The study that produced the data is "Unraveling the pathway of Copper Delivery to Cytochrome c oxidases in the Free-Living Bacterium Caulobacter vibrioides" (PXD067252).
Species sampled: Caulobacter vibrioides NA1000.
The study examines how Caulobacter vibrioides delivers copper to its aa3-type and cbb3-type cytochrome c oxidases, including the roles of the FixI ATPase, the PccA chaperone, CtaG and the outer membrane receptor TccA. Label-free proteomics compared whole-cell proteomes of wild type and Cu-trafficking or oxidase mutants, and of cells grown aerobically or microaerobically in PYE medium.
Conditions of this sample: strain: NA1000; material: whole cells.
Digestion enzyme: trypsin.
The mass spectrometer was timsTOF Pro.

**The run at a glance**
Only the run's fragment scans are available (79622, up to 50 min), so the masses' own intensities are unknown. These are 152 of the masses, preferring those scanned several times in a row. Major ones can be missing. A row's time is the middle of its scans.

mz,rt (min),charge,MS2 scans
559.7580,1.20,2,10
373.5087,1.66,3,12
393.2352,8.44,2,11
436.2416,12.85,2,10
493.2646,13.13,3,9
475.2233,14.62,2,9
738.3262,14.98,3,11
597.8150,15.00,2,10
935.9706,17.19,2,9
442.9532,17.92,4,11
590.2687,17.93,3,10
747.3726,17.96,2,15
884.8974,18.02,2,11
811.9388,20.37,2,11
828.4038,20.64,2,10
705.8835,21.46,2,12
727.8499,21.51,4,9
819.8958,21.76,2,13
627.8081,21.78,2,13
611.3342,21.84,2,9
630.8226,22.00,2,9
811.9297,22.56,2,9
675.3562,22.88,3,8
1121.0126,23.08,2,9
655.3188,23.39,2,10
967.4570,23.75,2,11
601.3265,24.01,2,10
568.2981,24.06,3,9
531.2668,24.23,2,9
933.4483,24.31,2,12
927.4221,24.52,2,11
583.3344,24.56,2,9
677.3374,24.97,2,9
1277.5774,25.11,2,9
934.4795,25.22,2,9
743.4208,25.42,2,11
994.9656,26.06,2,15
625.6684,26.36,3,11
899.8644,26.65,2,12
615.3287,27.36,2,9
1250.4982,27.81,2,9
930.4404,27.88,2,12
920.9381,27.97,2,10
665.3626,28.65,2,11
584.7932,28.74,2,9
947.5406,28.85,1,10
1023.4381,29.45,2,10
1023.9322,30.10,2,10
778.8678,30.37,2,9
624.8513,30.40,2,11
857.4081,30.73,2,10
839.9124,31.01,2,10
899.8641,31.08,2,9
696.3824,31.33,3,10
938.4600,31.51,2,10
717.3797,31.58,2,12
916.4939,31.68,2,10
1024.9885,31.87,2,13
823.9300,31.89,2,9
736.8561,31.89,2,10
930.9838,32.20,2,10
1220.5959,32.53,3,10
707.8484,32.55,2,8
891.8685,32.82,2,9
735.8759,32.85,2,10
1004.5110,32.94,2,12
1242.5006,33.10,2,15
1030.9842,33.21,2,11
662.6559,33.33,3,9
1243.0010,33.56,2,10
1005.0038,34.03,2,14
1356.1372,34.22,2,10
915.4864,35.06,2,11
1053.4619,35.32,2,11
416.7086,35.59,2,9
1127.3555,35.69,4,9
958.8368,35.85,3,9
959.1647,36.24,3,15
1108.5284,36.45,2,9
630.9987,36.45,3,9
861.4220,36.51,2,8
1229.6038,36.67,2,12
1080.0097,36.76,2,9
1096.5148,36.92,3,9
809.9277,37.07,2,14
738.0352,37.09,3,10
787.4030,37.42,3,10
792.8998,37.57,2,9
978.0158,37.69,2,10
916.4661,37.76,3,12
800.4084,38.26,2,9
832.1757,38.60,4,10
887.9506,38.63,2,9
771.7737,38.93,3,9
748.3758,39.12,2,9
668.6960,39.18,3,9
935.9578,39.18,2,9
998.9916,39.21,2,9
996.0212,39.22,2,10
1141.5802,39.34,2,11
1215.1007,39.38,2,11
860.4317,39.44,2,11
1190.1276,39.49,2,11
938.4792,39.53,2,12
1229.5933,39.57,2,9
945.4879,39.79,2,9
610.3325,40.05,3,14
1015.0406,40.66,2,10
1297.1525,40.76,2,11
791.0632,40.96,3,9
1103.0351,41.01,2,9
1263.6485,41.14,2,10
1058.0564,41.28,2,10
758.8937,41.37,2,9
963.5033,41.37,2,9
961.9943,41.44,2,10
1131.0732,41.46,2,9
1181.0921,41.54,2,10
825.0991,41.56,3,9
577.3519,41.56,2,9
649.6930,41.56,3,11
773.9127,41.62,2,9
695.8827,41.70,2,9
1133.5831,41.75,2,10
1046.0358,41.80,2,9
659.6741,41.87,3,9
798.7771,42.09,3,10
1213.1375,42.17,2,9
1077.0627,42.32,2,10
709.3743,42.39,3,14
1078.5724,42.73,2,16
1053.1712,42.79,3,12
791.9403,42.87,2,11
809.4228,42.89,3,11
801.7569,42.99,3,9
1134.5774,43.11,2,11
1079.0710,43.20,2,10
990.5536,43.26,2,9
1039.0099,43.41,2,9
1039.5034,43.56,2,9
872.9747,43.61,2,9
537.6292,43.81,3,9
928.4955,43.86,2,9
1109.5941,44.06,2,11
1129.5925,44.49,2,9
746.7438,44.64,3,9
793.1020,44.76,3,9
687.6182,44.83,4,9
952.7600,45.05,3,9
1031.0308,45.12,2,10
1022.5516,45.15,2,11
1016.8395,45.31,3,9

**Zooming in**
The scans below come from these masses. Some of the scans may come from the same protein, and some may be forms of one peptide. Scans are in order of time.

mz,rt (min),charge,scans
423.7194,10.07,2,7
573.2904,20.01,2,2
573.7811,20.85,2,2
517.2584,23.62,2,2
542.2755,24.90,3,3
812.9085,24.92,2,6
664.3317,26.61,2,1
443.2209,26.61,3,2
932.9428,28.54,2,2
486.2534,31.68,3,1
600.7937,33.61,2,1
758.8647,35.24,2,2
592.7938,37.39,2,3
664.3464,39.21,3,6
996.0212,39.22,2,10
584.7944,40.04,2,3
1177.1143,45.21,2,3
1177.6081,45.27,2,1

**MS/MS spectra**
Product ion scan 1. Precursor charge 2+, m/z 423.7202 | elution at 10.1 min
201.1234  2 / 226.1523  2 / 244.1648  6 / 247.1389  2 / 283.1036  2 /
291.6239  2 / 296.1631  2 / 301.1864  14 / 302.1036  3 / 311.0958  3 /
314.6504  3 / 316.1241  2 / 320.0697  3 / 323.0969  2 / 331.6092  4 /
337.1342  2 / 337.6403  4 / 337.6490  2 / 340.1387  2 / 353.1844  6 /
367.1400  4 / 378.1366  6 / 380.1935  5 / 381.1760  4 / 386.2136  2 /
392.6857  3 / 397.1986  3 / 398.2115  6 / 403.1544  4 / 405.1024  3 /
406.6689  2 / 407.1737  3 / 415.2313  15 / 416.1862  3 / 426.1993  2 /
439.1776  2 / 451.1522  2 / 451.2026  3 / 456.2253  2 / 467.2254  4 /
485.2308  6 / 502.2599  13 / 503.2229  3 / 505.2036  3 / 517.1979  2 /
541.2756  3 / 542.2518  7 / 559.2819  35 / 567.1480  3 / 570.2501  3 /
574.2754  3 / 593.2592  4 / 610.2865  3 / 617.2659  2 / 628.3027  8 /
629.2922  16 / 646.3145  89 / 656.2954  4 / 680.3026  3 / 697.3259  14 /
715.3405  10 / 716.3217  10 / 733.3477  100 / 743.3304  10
Annotation:
- 733.35: y8
- 646.31: y7
- 559.28: y6
- 629.29: y7-NH3
- 415.23: y4
- 301.19: y3
- 502.26: y5
- 715.34: y8-H2O
- 716.32: y8-NH3
- 628.30: y7-H2O
- 542.25: y6-NH3
- 244.16: y2
- 485.23: y5-NH3
- 541.28: y6-H2O
- 201.12: b2
- 226.15: y2-H2O
- 316.12: internal-GSNG
Potential peptides:
- LSSGSNGPK | 99%

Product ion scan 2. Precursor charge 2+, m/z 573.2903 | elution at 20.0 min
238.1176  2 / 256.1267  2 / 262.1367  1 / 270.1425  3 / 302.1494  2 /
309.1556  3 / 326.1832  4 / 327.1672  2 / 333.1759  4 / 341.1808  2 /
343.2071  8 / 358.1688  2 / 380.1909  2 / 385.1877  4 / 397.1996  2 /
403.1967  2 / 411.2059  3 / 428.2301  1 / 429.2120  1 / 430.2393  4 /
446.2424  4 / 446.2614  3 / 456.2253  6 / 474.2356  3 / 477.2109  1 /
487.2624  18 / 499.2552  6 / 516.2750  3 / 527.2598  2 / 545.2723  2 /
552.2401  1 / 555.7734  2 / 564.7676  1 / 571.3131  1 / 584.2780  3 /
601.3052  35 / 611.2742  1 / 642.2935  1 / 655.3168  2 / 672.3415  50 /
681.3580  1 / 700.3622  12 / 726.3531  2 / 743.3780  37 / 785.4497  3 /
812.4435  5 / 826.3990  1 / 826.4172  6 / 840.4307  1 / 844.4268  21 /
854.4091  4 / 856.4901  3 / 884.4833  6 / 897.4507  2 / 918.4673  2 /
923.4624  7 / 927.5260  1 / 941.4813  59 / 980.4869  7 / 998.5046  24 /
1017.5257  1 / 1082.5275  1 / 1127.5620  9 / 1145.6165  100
Annotation:
- 941.48: y10
- 672.34: y7
- 743.38: y8
- 601.31: y6
- 998.50: y11
- 844.43: y9
- 487.26: y5
- 343.21: y3
- 980.49: y11-H2O
- 923.46: y10-H2O
- 456.23: b5-H2O
- 826.42: y9-H2O
- 385.19: b4-H2O
- 326.18: y3-NH3
- 430.24: y4
- 446.24: a5
- 584.28: y6-NH3
- 270.14: internal-PTA
- 474.24: b5
- 403.20: b4
- 327.17: internal-GPTA
- 256.13: internal-GPT
- 238.12: internal-GPT-H2O
- 302.15: b3
- 527.26: b6-H2O
- 545.27: b6
- 341.18: internal-PTAA
- 726.35: y8-NH3
- 655.32: y7-NH3
- 642.29: b7-NH3
Potential peptides:
- FGPTAANGSPAR | 99%

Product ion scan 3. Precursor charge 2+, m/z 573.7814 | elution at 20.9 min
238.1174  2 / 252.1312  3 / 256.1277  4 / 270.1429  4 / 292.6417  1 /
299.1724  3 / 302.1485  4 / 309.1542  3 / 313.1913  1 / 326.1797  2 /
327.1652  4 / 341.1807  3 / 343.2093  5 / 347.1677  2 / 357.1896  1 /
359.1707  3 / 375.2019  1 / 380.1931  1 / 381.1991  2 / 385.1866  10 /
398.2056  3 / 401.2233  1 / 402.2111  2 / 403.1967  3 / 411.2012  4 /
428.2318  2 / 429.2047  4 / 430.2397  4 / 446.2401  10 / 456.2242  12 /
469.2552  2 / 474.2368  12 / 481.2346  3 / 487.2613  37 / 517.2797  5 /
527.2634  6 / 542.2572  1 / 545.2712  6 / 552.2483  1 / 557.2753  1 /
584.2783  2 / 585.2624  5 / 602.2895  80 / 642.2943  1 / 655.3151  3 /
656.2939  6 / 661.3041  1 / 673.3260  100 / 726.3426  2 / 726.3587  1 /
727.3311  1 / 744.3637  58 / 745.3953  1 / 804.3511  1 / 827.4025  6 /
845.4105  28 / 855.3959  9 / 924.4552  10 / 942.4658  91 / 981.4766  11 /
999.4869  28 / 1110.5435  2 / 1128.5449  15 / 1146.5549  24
Relative to scan 2, the neutral mass is about 0.98 Da heavier. The peaks in common include scan 2's b3, b4, b5, b6, y3, y4 and y5. Moved by the same mass: scan 2's y6 to 602.29, y7 to 673.33, y8 to 744.36, y9 to 845.41, y10 to 942.47.
Annotation:
- 673.33: y7
- 942.47: y10
- 602.29: y6
- 744.36: y8
- 487.26: y5
- 845.41: y9
- 999.49: y11
- 1146.55: p
- 474.24: b5
- 456.22: b5-H2O
- 981.48: y11-H2O
- 924.46: y10-H2O
- 385.19: b4-H2O
- 446.24: a5
- 527.26: b6-H2O
- 545.27: b6
- 656.29: y7-NH3
- 827.40: y9-H2O
- 343.21: y3
- 585.26: y6-NH3
- 517.28: a6
- 256.13: internal-GPT
- 430.24: y4
- 302.15: b3
- 270.14: internal-PTA
- 327.17: internal-GPTA
- 403.20: b4
- 341.18: internal-PTAA
- 655.32: y7-H2O
- 326.18: y3-NH3
- 238.12: internal-GPT-H2O
- 469.26: y5-H2O
- 584.28: y6-H2O
- 642.29: b7-H2O
- 727.33: y8-NH3
- 375.20: a4
- 292.64: y6-H2O^2
- 804.35: b9
- 726.36: y8-H2O
Potential peptides:
- FGPTAAN[Deamidated]GSPAR | 99%

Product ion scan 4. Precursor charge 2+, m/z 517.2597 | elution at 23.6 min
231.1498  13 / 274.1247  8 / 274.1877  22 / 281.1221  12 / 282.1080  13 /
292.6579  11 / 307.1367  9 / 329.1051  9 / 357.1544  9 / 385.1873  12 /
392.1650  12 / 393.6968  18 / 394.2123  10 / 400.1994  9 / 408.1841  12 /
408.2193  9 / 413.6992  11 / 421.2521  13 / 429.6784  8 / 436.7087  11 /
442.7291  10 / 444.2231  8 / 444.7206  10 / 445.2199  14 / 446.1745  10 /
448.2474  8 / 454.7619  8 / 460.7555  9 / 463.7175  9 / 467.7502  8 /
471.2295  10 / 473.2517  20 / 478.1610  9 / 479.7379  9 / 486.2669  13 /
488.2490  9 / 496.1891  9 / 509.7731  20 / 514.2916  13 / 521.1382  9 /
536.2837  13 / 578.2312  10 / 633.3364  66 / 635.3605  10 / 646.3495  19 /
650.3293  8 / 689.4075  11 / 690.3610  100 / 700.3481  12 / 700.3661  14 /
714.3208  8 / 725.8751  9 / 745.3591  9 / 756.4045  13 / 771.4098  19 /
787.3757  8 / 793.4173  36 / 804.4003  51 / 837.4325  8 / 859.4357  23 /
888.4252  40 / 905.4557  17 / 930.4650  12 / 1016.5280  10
Annotation:
- 690.36: y6
- 633.34: y5
- 804.40: y7
- 888.43: y8-NH3
- 274.19: y2
- 393.70: y7-H2O^2
- 905.46: y8
- 536.28: y4
- 421.25: y3
- 479.74: y9-H2O^2
- 444.22: y8-H2O^2
- 787.38: y7-NH3
Potential peptides:
- GATNGPDFVR | 99%

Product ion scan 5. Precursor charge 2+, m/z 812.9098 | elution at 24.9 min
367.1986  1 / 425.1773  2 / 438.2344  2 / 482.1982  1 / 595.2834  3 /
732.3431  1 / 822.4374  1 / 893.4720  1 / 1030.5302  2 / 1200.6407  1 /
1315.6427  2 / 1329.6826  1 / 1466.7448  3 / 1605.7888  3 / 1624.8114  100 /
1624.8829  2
Annotation:
- 1624.81: p
- 1466.74: y14
- 595.28: b6
- 1030.53: y10
- 425.18: b4
- 1315.64: b14
- 438.23: y4
- 1329.68: y13
- 732.34: b7
- 893.47: y9
- 482.20: b5
- 1200.64: y12
- 822.44: y8
- 367.20: y3
Potential peptides:
- ASHEGIHAAEAIAGYK | 99%

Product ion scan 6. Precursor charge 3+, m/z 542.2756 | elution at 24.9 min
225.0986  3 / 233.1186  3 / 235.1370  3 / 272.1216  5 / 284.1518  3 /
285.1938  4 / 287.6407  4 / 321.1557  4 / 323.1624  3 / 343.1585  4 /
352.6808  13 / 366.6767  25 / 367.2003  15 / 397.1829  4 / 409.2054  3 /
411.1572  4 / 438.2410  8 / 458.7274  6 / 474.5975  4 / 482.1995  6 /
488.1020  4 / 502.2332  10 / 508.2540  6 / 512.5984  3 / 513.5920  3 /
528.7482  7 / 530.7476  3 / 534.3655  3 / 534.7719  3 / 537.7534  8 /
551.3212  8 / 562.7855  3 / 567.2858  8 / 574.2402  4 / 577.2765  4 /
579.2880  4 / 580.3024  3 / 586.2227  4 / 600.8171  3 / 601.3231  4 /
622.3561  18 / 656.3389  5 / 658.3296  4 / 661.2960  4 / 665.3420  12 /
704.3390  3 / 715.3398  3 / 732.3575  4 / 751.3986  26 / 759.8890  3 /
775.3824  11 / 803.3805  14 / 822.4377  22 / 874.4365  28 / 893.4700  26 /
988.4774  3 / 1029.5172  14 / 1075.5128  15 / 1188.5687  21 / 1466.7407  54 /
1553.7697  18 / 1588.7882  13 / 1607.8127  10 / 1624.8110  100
The same neutral mass as scan 5, in a different charge state and at about the same time. The peaks in common include scan 5's b5, y3, y4, y8, y9 and y14.
Annotation:
- 1624.81: p
- 1466.74: y14
- 893.47: y9
- 751.40: y7
- 366.68: b7^2
- 822.44: y8
- 1553.77: y15
- 622.36: y6
- 367.20: y3
- 803.38: b8
- 665.34: y13^2
- 775.38: a8
- 502.23: b10^2
- 551.32: y5
- 438.24: y4
- 537.75: b11^2
- 528.75: b11-H2O^2
- 482.20: b5
- 656.34: y13-H2O^2
- 601.32: y12^2 isotope
- 577.28: b6-H2O
- 658.33: b14^2
- 600.82: y12^2
- 225.10: internal-SH
Potential peptides:
- ASHEGIHAAEAIAGYK | 99%

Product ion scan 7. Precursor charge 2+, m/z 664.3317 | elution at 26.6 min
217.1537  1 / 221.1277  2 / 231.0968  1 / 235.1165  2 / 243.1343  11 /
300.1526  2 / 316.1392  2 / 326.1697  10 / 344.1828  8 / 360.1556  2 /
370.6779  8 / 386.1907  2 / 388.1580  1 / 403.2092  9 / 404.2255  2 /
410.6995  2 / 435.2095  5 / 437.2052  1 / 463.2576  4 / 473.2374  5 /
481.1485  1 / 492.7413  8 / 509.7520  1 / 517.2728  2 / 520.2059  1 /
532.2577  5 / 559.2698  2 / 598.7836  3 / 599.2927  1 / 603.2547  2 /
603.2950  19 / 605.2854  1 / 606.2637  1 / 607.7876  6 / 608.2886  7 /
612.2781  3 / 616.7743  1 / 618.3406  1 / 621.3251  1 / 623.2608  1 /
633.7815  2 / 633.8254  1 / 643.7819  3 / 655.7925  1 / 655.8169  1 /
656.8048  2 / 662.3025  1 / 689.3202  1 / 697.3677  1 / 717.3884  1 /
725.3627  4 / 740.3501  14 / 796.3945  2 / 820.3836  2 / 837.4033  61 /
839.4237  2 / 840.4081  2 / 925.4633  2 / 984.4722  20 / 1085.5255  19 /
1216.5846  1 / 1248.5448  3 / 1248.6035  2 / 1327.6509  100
Annotation:
- 1327.65: p
- 837.40: y7
- 984.47: y8
- 603.30: y5
- 1085.53: y9
- 740.35: y6
- 243.13: b2
- 326.17: b3-H2O
- 403.21: y3
- 370.68: y6^2
- 344.18: b3
- 492.74: y8^2
- 608.29: y10^2 isotope
- 607.79: y10^2
- 532.26: y4
- 473.24: b4-H2O
- 725.36: b6
- 598.78: y10-H2O^2
- 386.19: y3-NH3
- 820.38: y7-NH3
- 796.39: b7
- 410.70: y7-NH3^2
- 697.37: a6
- 655.82: p-NH3^2
- 231.10: internal-ET
Potential peptides:
- IETFPHAEPMR | 99%

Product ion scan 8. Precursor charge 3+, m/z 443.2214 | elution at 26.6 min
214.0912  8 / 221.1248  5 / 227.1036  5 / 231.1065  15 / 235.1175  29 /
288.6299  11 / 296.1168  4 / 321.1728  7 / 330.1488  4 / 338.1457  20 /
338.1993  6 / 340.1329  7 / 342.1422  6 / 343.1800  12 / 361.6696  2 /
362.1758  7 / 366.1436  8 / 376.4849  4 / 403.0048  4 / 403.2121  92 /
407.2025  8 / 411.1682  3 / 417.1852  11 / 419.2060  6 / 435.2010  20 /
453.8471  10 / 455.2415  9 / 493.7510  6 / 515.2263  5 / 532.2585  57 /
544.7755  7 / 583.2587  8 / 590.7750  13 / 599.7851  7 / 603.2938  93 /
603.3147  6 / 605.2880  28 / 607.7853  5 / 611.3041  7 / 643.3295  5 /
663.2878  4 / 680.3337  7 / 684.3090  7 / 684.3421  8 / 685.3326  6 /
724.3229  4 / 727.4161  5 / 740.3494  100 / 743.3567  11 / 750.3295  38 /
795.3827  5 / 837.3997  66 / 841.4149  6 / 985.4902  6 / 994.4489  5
Same neutral mass as scan 7, in a different charge state and at about the same time. Shared peaks include scan 7's y3, y4, y5, y6, y7 and y10^2.
Annotation:
- 740.35: y6
- 603.29: y5
- 403.21: y3
- 837.40: y7
- 532.26: y4
- 235.12: internal-PH
- 435.20: internal-PHAE
- 338.15: internal-HAE
- 419.21: y7^2
- 607.79: y10^2
- 515.23: y4-NH3
- 227.10: internal-EP
- 663.29: internal-PHAEPM
- 361.67: y6-H2O^2
Potential peptides:
- IETFPHAEPMR | 99%

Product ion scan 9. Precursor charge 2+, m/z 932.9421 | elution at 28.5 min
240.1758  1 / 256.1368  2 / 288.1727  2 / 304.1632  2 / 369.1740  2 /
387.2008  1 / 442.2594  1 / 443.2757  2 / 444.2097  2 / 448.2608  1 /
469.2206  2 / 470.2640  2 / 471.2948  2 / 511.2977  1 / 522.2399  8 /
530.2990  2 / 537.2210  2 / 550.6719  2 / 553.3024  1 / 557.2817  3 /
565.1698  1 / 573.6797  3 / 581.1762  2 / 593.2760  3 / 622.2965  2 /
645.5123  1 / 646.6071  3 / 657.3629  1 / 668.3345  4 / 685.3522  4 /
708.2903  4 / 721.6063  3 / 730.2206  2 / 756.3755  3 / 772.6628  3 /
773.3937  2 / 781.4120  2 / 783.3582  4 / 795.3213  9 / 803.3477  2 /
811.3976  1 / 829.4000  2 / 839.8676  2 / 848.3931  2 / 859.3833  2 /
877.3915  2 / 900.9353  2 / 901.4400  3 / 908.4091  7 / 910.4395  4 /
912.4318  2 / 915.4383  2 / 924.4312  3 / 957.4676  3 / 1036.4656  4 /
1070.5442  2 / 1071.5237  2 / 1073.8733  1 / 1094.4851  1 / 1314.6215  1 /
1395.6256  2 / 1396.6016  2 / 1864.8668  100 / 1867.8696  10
Annotation:
- 1864.87: p
- 795.32: y7
- 522.24: y4
- 908.41: y8
- 685.35: b7
- 668.33: b7-NH3
- 1036.47: y9
- 708.29: y6
- 783.36: y15^2
- 593.28: y5
- 901.44: p-CH4SO^2 isotope
- 957.47: b10
- 924.43: p-NH3^2
- 304.16: y2
- 900.94: p-CH4SO^2
- 1395.63: y13
- 470.26: b5
- 829.40: b9
- 1070.54: b11
- 444.21: internal-QLSD
- 387.20: y3-CH4SO
- 811.40: b9-H2O
Potential peptides:
- LGEGLSQSGQLSDAAM[Oxidation]ER | 99%

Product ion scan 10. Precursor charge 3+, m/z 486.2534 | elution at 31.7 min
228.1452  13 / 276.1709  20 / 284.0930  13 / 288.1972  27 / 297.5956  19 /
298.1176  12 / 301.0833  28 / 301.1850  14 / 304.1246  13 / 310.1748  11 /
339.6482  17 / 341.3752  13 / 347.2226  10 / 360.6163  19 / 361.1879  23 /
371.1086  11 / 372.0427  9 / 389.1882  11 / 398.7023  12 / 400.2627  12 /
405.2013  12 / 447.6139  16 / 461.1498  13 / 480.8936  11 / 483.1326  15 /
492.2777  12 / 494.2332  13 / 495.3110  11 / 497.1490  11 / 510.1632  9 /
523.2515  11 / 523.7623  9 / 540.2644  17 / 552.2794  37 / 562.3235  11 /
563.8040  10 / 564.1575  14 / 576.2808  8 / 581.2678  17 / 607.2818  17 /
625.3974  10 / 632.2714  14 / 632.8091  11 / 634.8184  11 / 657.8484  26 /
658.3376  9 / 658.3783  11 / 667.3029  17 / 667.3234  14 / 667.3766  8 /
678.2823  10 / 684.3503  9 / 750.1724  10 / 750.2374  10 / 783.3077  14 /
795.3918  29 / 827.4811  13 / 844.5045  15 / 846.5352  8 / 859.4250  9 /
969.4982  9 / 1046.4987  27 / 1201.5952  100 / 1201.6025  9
Annotation:
- 1201.60: y10
- 552.28: y4
- 795.39: y6
- 657.85: y11^2
- 276.17: y2
- 667.30: y5
- 405.20: y3
- 523.25: y8^2
- 632.81: b12-H2O^2
- 684.35: y12-H2O^2
Potential peptides:
- AALGVSYKDFETR | 99%

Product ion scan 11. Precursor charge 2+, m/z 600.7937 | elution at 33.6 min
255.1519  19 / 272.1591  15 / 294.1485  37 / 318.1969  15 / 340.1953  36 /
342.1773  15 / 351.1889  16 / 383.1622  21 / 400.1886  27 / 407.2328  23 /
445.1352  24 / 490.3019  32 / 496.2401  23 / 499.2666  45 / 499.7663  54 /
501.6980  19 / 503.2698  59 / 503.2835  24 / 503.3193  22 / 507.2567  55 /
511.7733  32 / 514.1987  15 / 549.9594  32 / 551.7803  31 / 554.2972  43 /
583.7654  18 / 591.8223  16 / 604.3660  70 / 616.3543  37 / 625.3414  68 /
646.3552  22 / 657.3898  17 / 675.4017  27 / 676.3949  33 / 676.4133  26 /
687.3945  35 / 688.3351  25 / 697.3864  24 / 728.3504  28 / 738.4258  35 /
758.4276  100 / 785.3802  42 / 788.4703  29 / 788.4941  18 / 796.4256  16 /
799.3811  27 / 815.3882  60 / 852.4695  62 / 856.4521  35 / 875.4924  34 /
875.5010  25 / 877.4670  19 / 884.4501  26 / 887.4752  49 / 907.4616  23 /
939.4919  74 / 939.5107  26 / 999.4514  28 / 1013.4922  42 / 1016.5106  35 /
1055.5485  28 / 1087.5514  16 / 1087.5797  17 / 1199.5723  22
Annotation:
- 939.49: y9
- 625.34: y5
- 852.47: y8
- 554.30: y4
- 294.15: y2
- 738.43: y6
- 490.30: y4-CH4SO
- 788.47: y8-CH4SO
- 875.50: y9-CH4SO
- 407.23: y3
Potential peptides:
- NM[Oxidation]SGGIAFLM[Oxidation]K | 99%
Another precursor seems to contribute: VEDREVGVEIATGVTVK (3+, m/z 600.99): y5 503.32, y6 604.37, y7 675.40, b7 785.38, y8 788.49, b8 884.45, b9 1013.49

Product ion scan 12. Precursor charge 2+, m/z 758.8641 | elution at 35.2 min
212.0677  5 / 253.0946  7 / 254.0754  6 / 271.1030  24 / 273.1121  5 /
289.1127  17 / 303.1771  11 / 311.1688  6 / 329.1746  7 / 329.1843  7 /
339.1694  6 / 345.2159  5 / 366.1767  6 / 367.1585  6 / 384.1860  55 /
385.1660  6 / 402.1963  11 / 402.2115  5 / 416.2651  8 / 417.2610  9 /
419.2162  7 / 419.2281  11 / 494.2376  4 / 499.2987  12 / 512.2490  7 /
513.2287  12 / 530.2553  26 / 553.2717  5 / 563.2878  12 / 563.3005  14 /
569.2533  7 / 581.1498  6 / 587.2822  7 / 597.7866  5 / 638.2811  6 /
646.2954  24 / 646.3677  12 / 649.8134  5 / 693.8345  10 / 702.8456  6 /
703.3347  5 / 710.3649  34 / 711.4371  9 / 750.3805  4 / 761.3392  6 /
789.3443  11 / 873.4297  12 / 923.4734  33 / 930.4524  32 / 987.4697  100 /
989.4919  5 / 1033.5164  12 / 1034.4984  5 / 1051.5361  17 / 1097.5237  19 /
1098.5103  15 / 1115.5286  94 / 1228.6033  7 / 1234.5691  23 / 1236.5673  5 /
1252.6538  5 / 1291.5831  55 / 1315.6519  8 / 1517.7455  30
Annotation:
- 987.47: y9
- 1115.53: y10
- 384.19: b4-H2O
- 710.36: y6
- 923.47: y9-CH4SO
- 930.45: y8
- 530.26: b5
- 271.10: b3-H2O
- 1051.54: y10-CH4SO
- 289.11: b3
- 1098.51: y10-NH3
- 563.30: y5
- 513.23: b5-NH3
- 873.43: y7
- 499.30: y5-CH4SO
- 646.37: y6-CH4SO
- 303.18: y3
- 402.20: b4
- 789.34: b8-H2O
- 1315.65: y12
- 416.27: y4
- 512.25: b5-H2O
- 587.28: b6
- 1228.60: y11
- 329.18: internal-SLQ
- 311.17: internal-SLQ-H2O
- 385.17: b4-NH3
- 649.81: y12-NH3^2
- 494.24: y9^2
Potential peptides:
- NSSLQGGYFM[Oxidation]IGAR | 99%

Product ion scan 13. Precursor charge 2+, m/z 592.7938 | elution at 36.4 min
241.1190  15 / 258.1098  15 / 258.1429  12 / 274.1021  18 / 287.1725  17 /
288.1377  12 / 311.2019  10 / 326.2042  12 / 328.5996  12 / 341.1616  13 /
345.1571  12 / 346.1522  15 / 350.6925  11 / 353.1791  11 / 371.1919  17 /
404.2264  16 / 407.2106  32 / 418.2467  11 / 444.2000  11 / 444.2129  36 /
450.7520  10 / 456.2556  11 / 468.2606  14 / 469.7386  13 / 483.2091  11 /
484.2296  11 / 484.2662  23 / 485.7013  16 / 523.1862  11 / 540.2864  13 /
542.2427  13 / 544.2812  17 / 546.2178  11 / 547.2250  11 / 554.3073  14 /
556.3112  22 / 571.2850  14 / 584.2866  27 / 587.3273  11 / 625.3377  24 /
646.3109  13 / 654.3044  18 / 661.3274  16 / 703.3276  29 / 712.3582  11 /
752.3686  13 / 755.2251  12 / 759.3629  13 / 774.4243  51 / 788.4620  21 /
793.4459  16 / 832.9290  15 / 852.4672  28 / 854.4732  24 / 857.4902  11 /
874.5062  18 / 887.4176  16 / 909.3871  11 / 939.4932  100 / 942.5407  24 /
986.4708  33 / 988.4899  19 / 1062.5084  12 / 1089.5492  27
Compared with scan 11, this peptide measures about 16.00 Da lighter. The peaks in common include scan 11's y4, y5, y8 and y9.
Annotation:
- 939.49: y9
- 852.47: y8
- 584.29: p-NH3^2
- 625.34: y5
- 788.46: y8-CH4SO
- 554.31: y4
- 542.24: b6-H2O
Potential peptides:
- NMSGGIAFLM[Oxidation]K | 90%

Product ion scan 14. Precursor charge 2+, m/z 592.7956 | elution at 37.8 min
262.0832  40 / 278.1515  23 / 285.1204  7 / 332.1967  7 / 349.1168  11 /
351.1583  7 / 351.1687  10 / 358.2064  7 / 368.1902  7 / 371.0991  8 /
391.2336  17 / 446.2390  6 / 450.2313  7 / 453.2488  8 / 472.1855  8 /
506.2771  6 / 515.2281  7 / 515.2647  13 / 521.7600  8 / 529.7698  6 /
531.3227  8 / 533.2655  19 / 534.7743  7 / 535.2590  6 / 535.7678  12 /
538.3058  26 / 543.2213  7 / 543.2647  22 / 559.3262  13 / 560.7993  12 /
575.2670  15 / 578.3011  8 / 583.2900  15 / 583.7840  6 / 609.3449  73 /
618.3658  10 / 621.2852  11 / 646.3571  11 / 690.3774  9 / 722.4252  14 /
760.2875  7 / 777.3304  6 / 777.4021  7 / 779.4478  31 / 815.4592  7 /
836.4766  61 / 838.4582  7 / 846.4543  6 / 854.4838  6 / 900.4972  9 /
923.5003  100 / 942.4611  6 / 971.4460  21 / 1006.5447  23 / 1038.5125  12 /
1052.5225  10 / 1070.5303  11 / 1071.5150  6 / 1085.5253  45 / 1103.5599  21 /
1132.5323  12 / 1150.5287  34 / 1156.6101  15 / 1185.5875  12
Against scan 11, this peptide measures about 16.00 Da lighter. Shifted by that mass: that scan's y2 to 278.15, y3 to 391.23, y4 to 538.31, y5 to 609.34, y6 to 722.43.
Annotation:
- 923.50: y9
- 609.34: y5
- 836.48: y8
- 262.08: b2
- 779.45: y7
- 538.31: y4
- 278.15: y2
- 391.23: y3
- 722.43: y6
- 535.77: y10^2
- 349.12: b3
- 1070.53: y10
- 1052.52: y10-H2O
- 453.25: y9-H2O^2
- 285.12: b3-CH4SO
- 332.20: internal-IAF
- 583.78: p-H2O^2
- 777.33: b8-NH3
Potential peptides:
- NM[Oxidation]SGGIAFLMK | 99%

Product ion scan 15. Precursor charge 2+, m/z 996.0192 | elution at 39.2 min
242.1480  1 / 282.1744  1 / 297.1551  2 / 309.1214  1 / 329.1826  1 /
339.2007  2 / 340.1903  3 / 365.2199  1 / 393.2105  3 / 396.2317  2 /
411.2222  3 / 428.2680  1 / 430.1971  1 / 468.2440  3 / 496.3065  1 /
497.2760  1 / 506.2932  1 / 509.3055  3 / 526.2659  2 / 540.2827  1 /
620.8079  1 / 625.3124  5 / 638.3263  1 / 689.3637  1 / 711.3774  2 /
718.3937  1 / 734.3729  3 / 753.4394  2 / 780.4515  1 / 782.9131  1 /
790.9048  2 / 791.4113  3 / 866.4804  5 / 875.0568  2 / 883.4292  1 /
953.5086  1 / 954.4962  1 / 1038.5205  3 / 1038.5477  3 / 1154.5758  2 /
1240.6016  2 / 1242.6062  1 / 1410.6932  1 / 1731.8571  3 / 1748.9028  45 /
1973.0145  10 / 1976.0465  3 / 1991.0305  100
Annotation:
- 1991.03: p
- 1748.90: y16
- 625.31: y4
- 866.48: y6
- 734.37: y13^2
- 393.21: b4-H2O
- 340.19: b3
- 1038.55: y8
- 1731.86: y16-NH3
- 411.22: b4
- 791.41: y14^2 isotope
- 790.90: y14^2
- 1240.60: y10
- 953.51: b10
- 620.81: y10^2
- 428.27: internal-KIW
- 506.29: b5-H2O
- 1410.69: y12
Potential peptides:
- EIPAIGAVSDGDKIWTYR | 99%

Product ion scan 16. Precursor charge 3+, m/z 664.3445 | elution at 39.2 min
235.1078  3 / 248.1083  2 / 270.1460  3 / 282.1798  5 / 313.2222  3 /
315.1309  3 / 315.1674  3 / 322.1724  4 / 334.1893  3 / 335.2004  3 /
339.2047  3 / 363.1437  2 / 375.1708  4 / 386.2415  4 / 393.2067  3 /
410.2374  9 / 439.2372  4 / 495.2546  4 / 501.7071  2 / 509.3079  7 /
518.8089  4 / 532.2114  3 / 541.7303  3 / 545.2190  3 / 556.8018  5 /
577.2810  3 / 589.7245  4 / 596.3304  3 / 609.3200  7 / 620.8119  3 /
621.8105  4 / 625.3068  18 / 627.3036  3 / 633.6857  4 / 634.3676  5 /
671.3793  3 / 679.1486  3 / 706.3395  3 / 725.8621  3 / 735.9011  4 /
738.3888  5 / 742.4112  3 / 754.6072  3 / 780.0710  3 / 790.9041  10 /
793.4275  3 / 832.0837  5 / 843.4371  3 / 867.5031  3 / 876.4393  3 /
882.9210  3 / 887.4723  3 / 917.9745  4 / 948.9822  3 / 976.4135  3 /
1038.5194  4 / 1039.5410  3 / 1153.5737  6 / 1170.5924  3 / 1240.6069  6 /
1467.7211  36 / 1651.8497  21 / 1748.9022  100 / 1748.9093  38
Same neutral mass as scan 15, at another charge and at about the same time. The peaks in common include that scan's y4, y10, y10^2, y14^2 and y16.
Annotation:
- 1748.90: y16
- 1467.72: y13
- 1651.85: y15
- 625.31: y4
- 790.90: y14^2
- 410.24: internal-PAIGA
- 509.31: internal-PAIGAV
- 1153.57: y9
- 1240.61: y10
- 282.18: internal-IPA
- 634.37: b7-H2O
- 738.39: y5
- 439.24: y3
- 1038.52: y8
- 322.17: b3-H2O
- 393.21: b4-H2O
- 620.81: y10^2
- 725.86: y13-NH3^2
- 315.17: internal-GAVS
- 577.28: y9^2
- 339.20: internal-PAIG
Potential peptides:
- EIPAIGAVSDGDKIWTYR | 99%

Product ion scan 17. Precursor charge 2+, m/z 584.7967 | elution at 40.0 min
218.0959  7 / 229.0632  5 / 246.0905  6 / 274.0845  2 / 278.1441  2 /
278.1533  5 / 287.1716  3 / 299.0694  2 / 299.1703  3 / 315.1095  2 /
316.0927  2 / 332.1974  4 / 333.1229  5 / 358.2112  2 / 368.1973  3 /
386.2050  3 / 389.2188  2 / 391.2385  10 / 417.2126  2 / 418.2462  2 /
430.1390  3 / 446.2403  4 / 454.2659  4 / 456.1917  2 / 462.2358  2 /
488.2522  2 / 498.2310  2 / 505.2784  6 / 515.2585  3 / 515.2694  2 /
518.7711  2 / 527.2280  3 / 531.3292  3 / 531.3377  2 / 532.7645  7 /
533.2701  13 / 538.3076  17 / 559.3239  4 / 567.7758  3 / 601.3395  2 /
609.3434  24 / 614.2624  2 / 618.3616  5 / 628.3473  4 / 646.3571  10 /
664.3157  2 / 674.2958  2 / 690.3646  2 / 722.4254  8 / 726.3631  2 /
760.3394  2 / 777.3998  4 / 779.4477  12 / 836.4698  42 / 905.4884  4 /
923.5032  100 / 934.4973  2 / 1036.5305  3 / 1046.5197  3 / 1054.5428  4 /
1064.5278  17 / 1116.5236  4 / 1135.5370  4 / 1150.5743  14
Against scan 13, this peptide measures about 15.99 Da lighter. Shifted by that mass: that scan's y4 to 538.31, y5 to 609.34, y8 to 836.47, y9 to 923.50.
Annotation:
- 923.50: y9
- 836.47: y8
- 609.34: y5
- 538.31: y4
- 779.45: y7
- 391.24: y3
- 722.43: y6
- 218.10: a2
- 246.09: b2
- 278.15: y2
- 333.12: b3
- 229.06: b2-NH3
- 332.20: internal-IAF
- 905.49: y9-H2O
- 1054.54: y10
- 1036.53: y10-H2O
- 430.14: b5-NH3
- 299.17: internal-GGIA
- 760.34: b8-H2O
- 315.11: b3-H2O
- 316.09: b3-NH3
- 389.22: internal-GIAF
- 614.26: b7-NH3
- 518.77: y10-H2O^2
Potential peptides:
- NMSGGIAFLMK | 99%

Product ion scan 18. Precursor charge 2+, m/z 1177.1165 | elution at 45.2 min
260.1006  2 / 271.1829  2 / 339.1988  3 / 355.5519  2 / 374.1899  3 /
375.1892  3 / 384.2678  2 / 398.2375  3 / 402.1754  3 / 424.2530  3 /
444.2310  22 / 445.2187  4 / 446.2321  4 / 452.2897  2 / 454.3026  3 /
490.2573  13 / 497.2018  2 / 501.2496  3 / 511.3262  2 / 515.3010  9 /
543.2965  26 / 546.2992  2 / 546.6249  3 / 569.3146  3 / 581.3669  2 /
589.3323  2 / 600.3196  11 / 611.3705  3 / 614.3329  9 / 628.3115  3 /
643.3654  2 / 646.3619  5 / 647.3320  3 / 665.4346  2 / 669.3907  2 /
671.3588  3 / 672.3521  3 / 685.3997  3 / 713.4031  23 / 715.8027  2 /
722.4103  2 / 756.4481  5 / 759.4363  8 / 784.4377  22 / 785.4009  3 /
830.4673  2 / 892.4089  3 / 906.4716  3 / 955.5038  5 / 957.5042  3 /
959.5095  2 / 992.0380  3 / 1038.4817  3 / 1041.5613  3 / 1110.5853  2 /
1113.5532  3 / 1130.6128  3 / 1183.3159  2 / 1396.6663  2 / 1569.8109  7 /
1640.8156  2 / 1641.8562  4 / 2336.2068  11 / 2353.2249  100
Annotation:
- 2353.22: p
- 543.30: b5
- 713.40: b7
- 444.23: b4
- 784.44: b8
- 490.26: y4
- 600.32: b6
- 515.30: a5
- 759.44: y7
- 1569.81: y15
- 756.45: a8
- 646.36: y6
- 955.50: y19^2
- 785.40: y15^2
- 830.47: y8
- 1640.82: y16
- 589.33: y5
- 959.51: y9
Potential peptides:
- C[Carbamidomethyl]IVAVGIAPNNDGLEALGVSLDR | 99%

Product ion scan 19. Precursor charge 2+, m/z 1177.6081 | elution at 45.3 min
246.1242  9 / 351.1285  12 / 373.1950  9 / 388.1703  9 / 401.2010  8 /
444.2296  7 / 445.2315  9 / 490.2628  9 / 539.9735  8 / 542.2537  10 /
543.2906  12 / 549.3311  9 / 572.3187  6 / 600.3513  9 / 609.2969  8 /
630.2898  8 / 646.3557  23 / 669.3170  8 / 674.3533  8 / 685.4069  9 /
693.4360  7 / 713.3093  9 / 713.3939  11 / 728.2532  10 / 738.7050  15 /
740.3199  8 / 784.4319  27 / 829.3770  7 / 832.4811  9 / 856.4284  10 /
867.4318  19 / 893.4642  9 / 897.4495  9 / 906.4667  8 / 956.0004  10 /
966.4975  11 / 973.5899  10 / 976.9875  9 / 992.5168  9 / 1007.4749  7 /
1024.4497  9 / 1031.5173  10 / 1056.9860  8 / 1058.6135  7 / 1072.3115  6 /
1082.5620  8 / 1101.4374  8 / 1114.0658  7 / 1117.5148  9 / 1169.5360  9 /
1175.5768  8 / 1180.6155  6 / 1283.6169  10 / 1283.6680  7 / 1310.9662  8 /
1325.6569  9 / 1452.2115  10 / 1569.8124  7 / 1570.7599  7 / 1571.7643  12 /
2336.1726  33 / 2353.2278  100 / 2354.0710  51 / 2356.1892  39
Annotation:
- 784.43: b8
- 646.36: y6
- 543.29: b5
- 1571.76: y15 isotope
- 713.39: b7
- 956.00: y19^2
- 897.45: y18-H2O^2
- 246.12: a2
- 373.20: b3
- 490.26: y4
- 685.41: a7
- 906.47: y18^2
- 1570.76: y15
- 444.23: b4
Potential peptides:
- C[Carbamidomethyl]IVAVGIAPN[Deamidated]NDGLEALGVSLDR | 30%
- C[Carbamidomethyl]IVAVGIAPNN[Deamidated]DGLEALGVSLDR | 25%

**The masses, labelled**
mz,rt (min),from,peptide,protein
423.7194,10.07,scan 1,LSSGSNGPK,CCNA_00059
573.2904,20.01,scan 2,FGPTAANGSPAR,CCNA_00059
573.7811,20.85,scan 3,FGPTAAN[Deamidated]GSPAR,CCNA_00059
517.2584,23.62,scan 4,GATNGPDFVR,Exopolyphosphatase GppA (A0A0H3C8J7)
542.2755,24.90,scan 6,ASHEGIHAAEAIAGYK,Dihydrolipoyl dehydrogenase (A0A0H3C955)
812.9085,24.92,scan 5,ASHEGIHAAEAIAGYK,Dihydrolipoyl dehydrogenase (A0A0H3C955)
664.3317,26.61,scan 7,IETFPHAEPMR,Exopolyphosphatase GppA (A0A0H3C8J7)
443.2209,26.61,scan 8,IETFPHAEPMR,Exopolyphosphatase GppA (A0A0H3C8J7)
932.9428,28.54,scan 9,LGEGLSQSGQLSDAAM[Oxidation]ER,Exopolyphosphatase GppA (A0A0H3C8J7)
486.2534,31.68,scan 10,AALGVSYKDFETR,HD family metal-dependent phosphohydrolase (A0A0H3ICY6)
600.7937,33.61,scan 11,NM[Oxidation]SGGIAFLM[Oxidation]K,Dihydrolipoyl dehydrogenase (A0A0H3C955)
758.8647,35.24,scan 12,NSSLQGGYFM[Oxidation]IGAR,CCNA_00059
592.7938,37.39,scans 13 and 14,NM[Oxidation]SGGIAFLMK,Dihydrolipoyl dehydrogenase (A0A0H3C955)
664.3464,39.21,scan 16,EIPAIGAVSDGDKIWTYR,Dihydrolipoyl dehydrogenase (A0A0H3C955)
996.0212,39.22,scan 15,EIPAIGAVSDGDKIWTYR,Dihydrolipoyl dehydrogenase (A0A0H3C955)
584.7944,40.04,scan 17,NMSGGIAFLMK,Dihydrolipoyl dehydrogenase (A0A0H3C955)
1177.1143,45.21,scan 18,C[Carbamidomethyl]IVAVGIAPNNDGLEALGVSLDR,Dihydrolipoyl dehydrogenase (A0A0H3C955)
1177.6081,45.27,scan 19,C[Carbamidomethyl]IVAVGIAPN[Deamidated]NDGLEALGVSLDR (only a guess),"Dihydrolipoyl dehydrogenase (A0A0H3C955), if the peptide is right"

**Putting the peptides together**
- Scans 1, 2, 3 and 12: 3 peptides of Putative NADH dehydrogenase/NAD(P)H nitroreductase CCNA_00059 (CCNA_00059, B8GXF0). These scans cover residues 41-52, 68-76 and 123-136 of its 195 residues.
- Scans 4, 7, 8 and 9: 3 peptides of Exopolyphosphatase GppA (CCNA_01686, A0A0H3C8J7). These scans cover residues 59-76, 106-115 and 227-237 of its 368 residues.
- Scans 5, 6, 11, 13, 14, 15, 16, 17 and 18: 4 peptides of Dihydrolipoyl dehydrogenase (CCNA_01805, A0A0H3C955). These scans cover residues 93-103, 152-169, 270-292 and 324-339 of its 466 residues. Scan 19 may belong here too.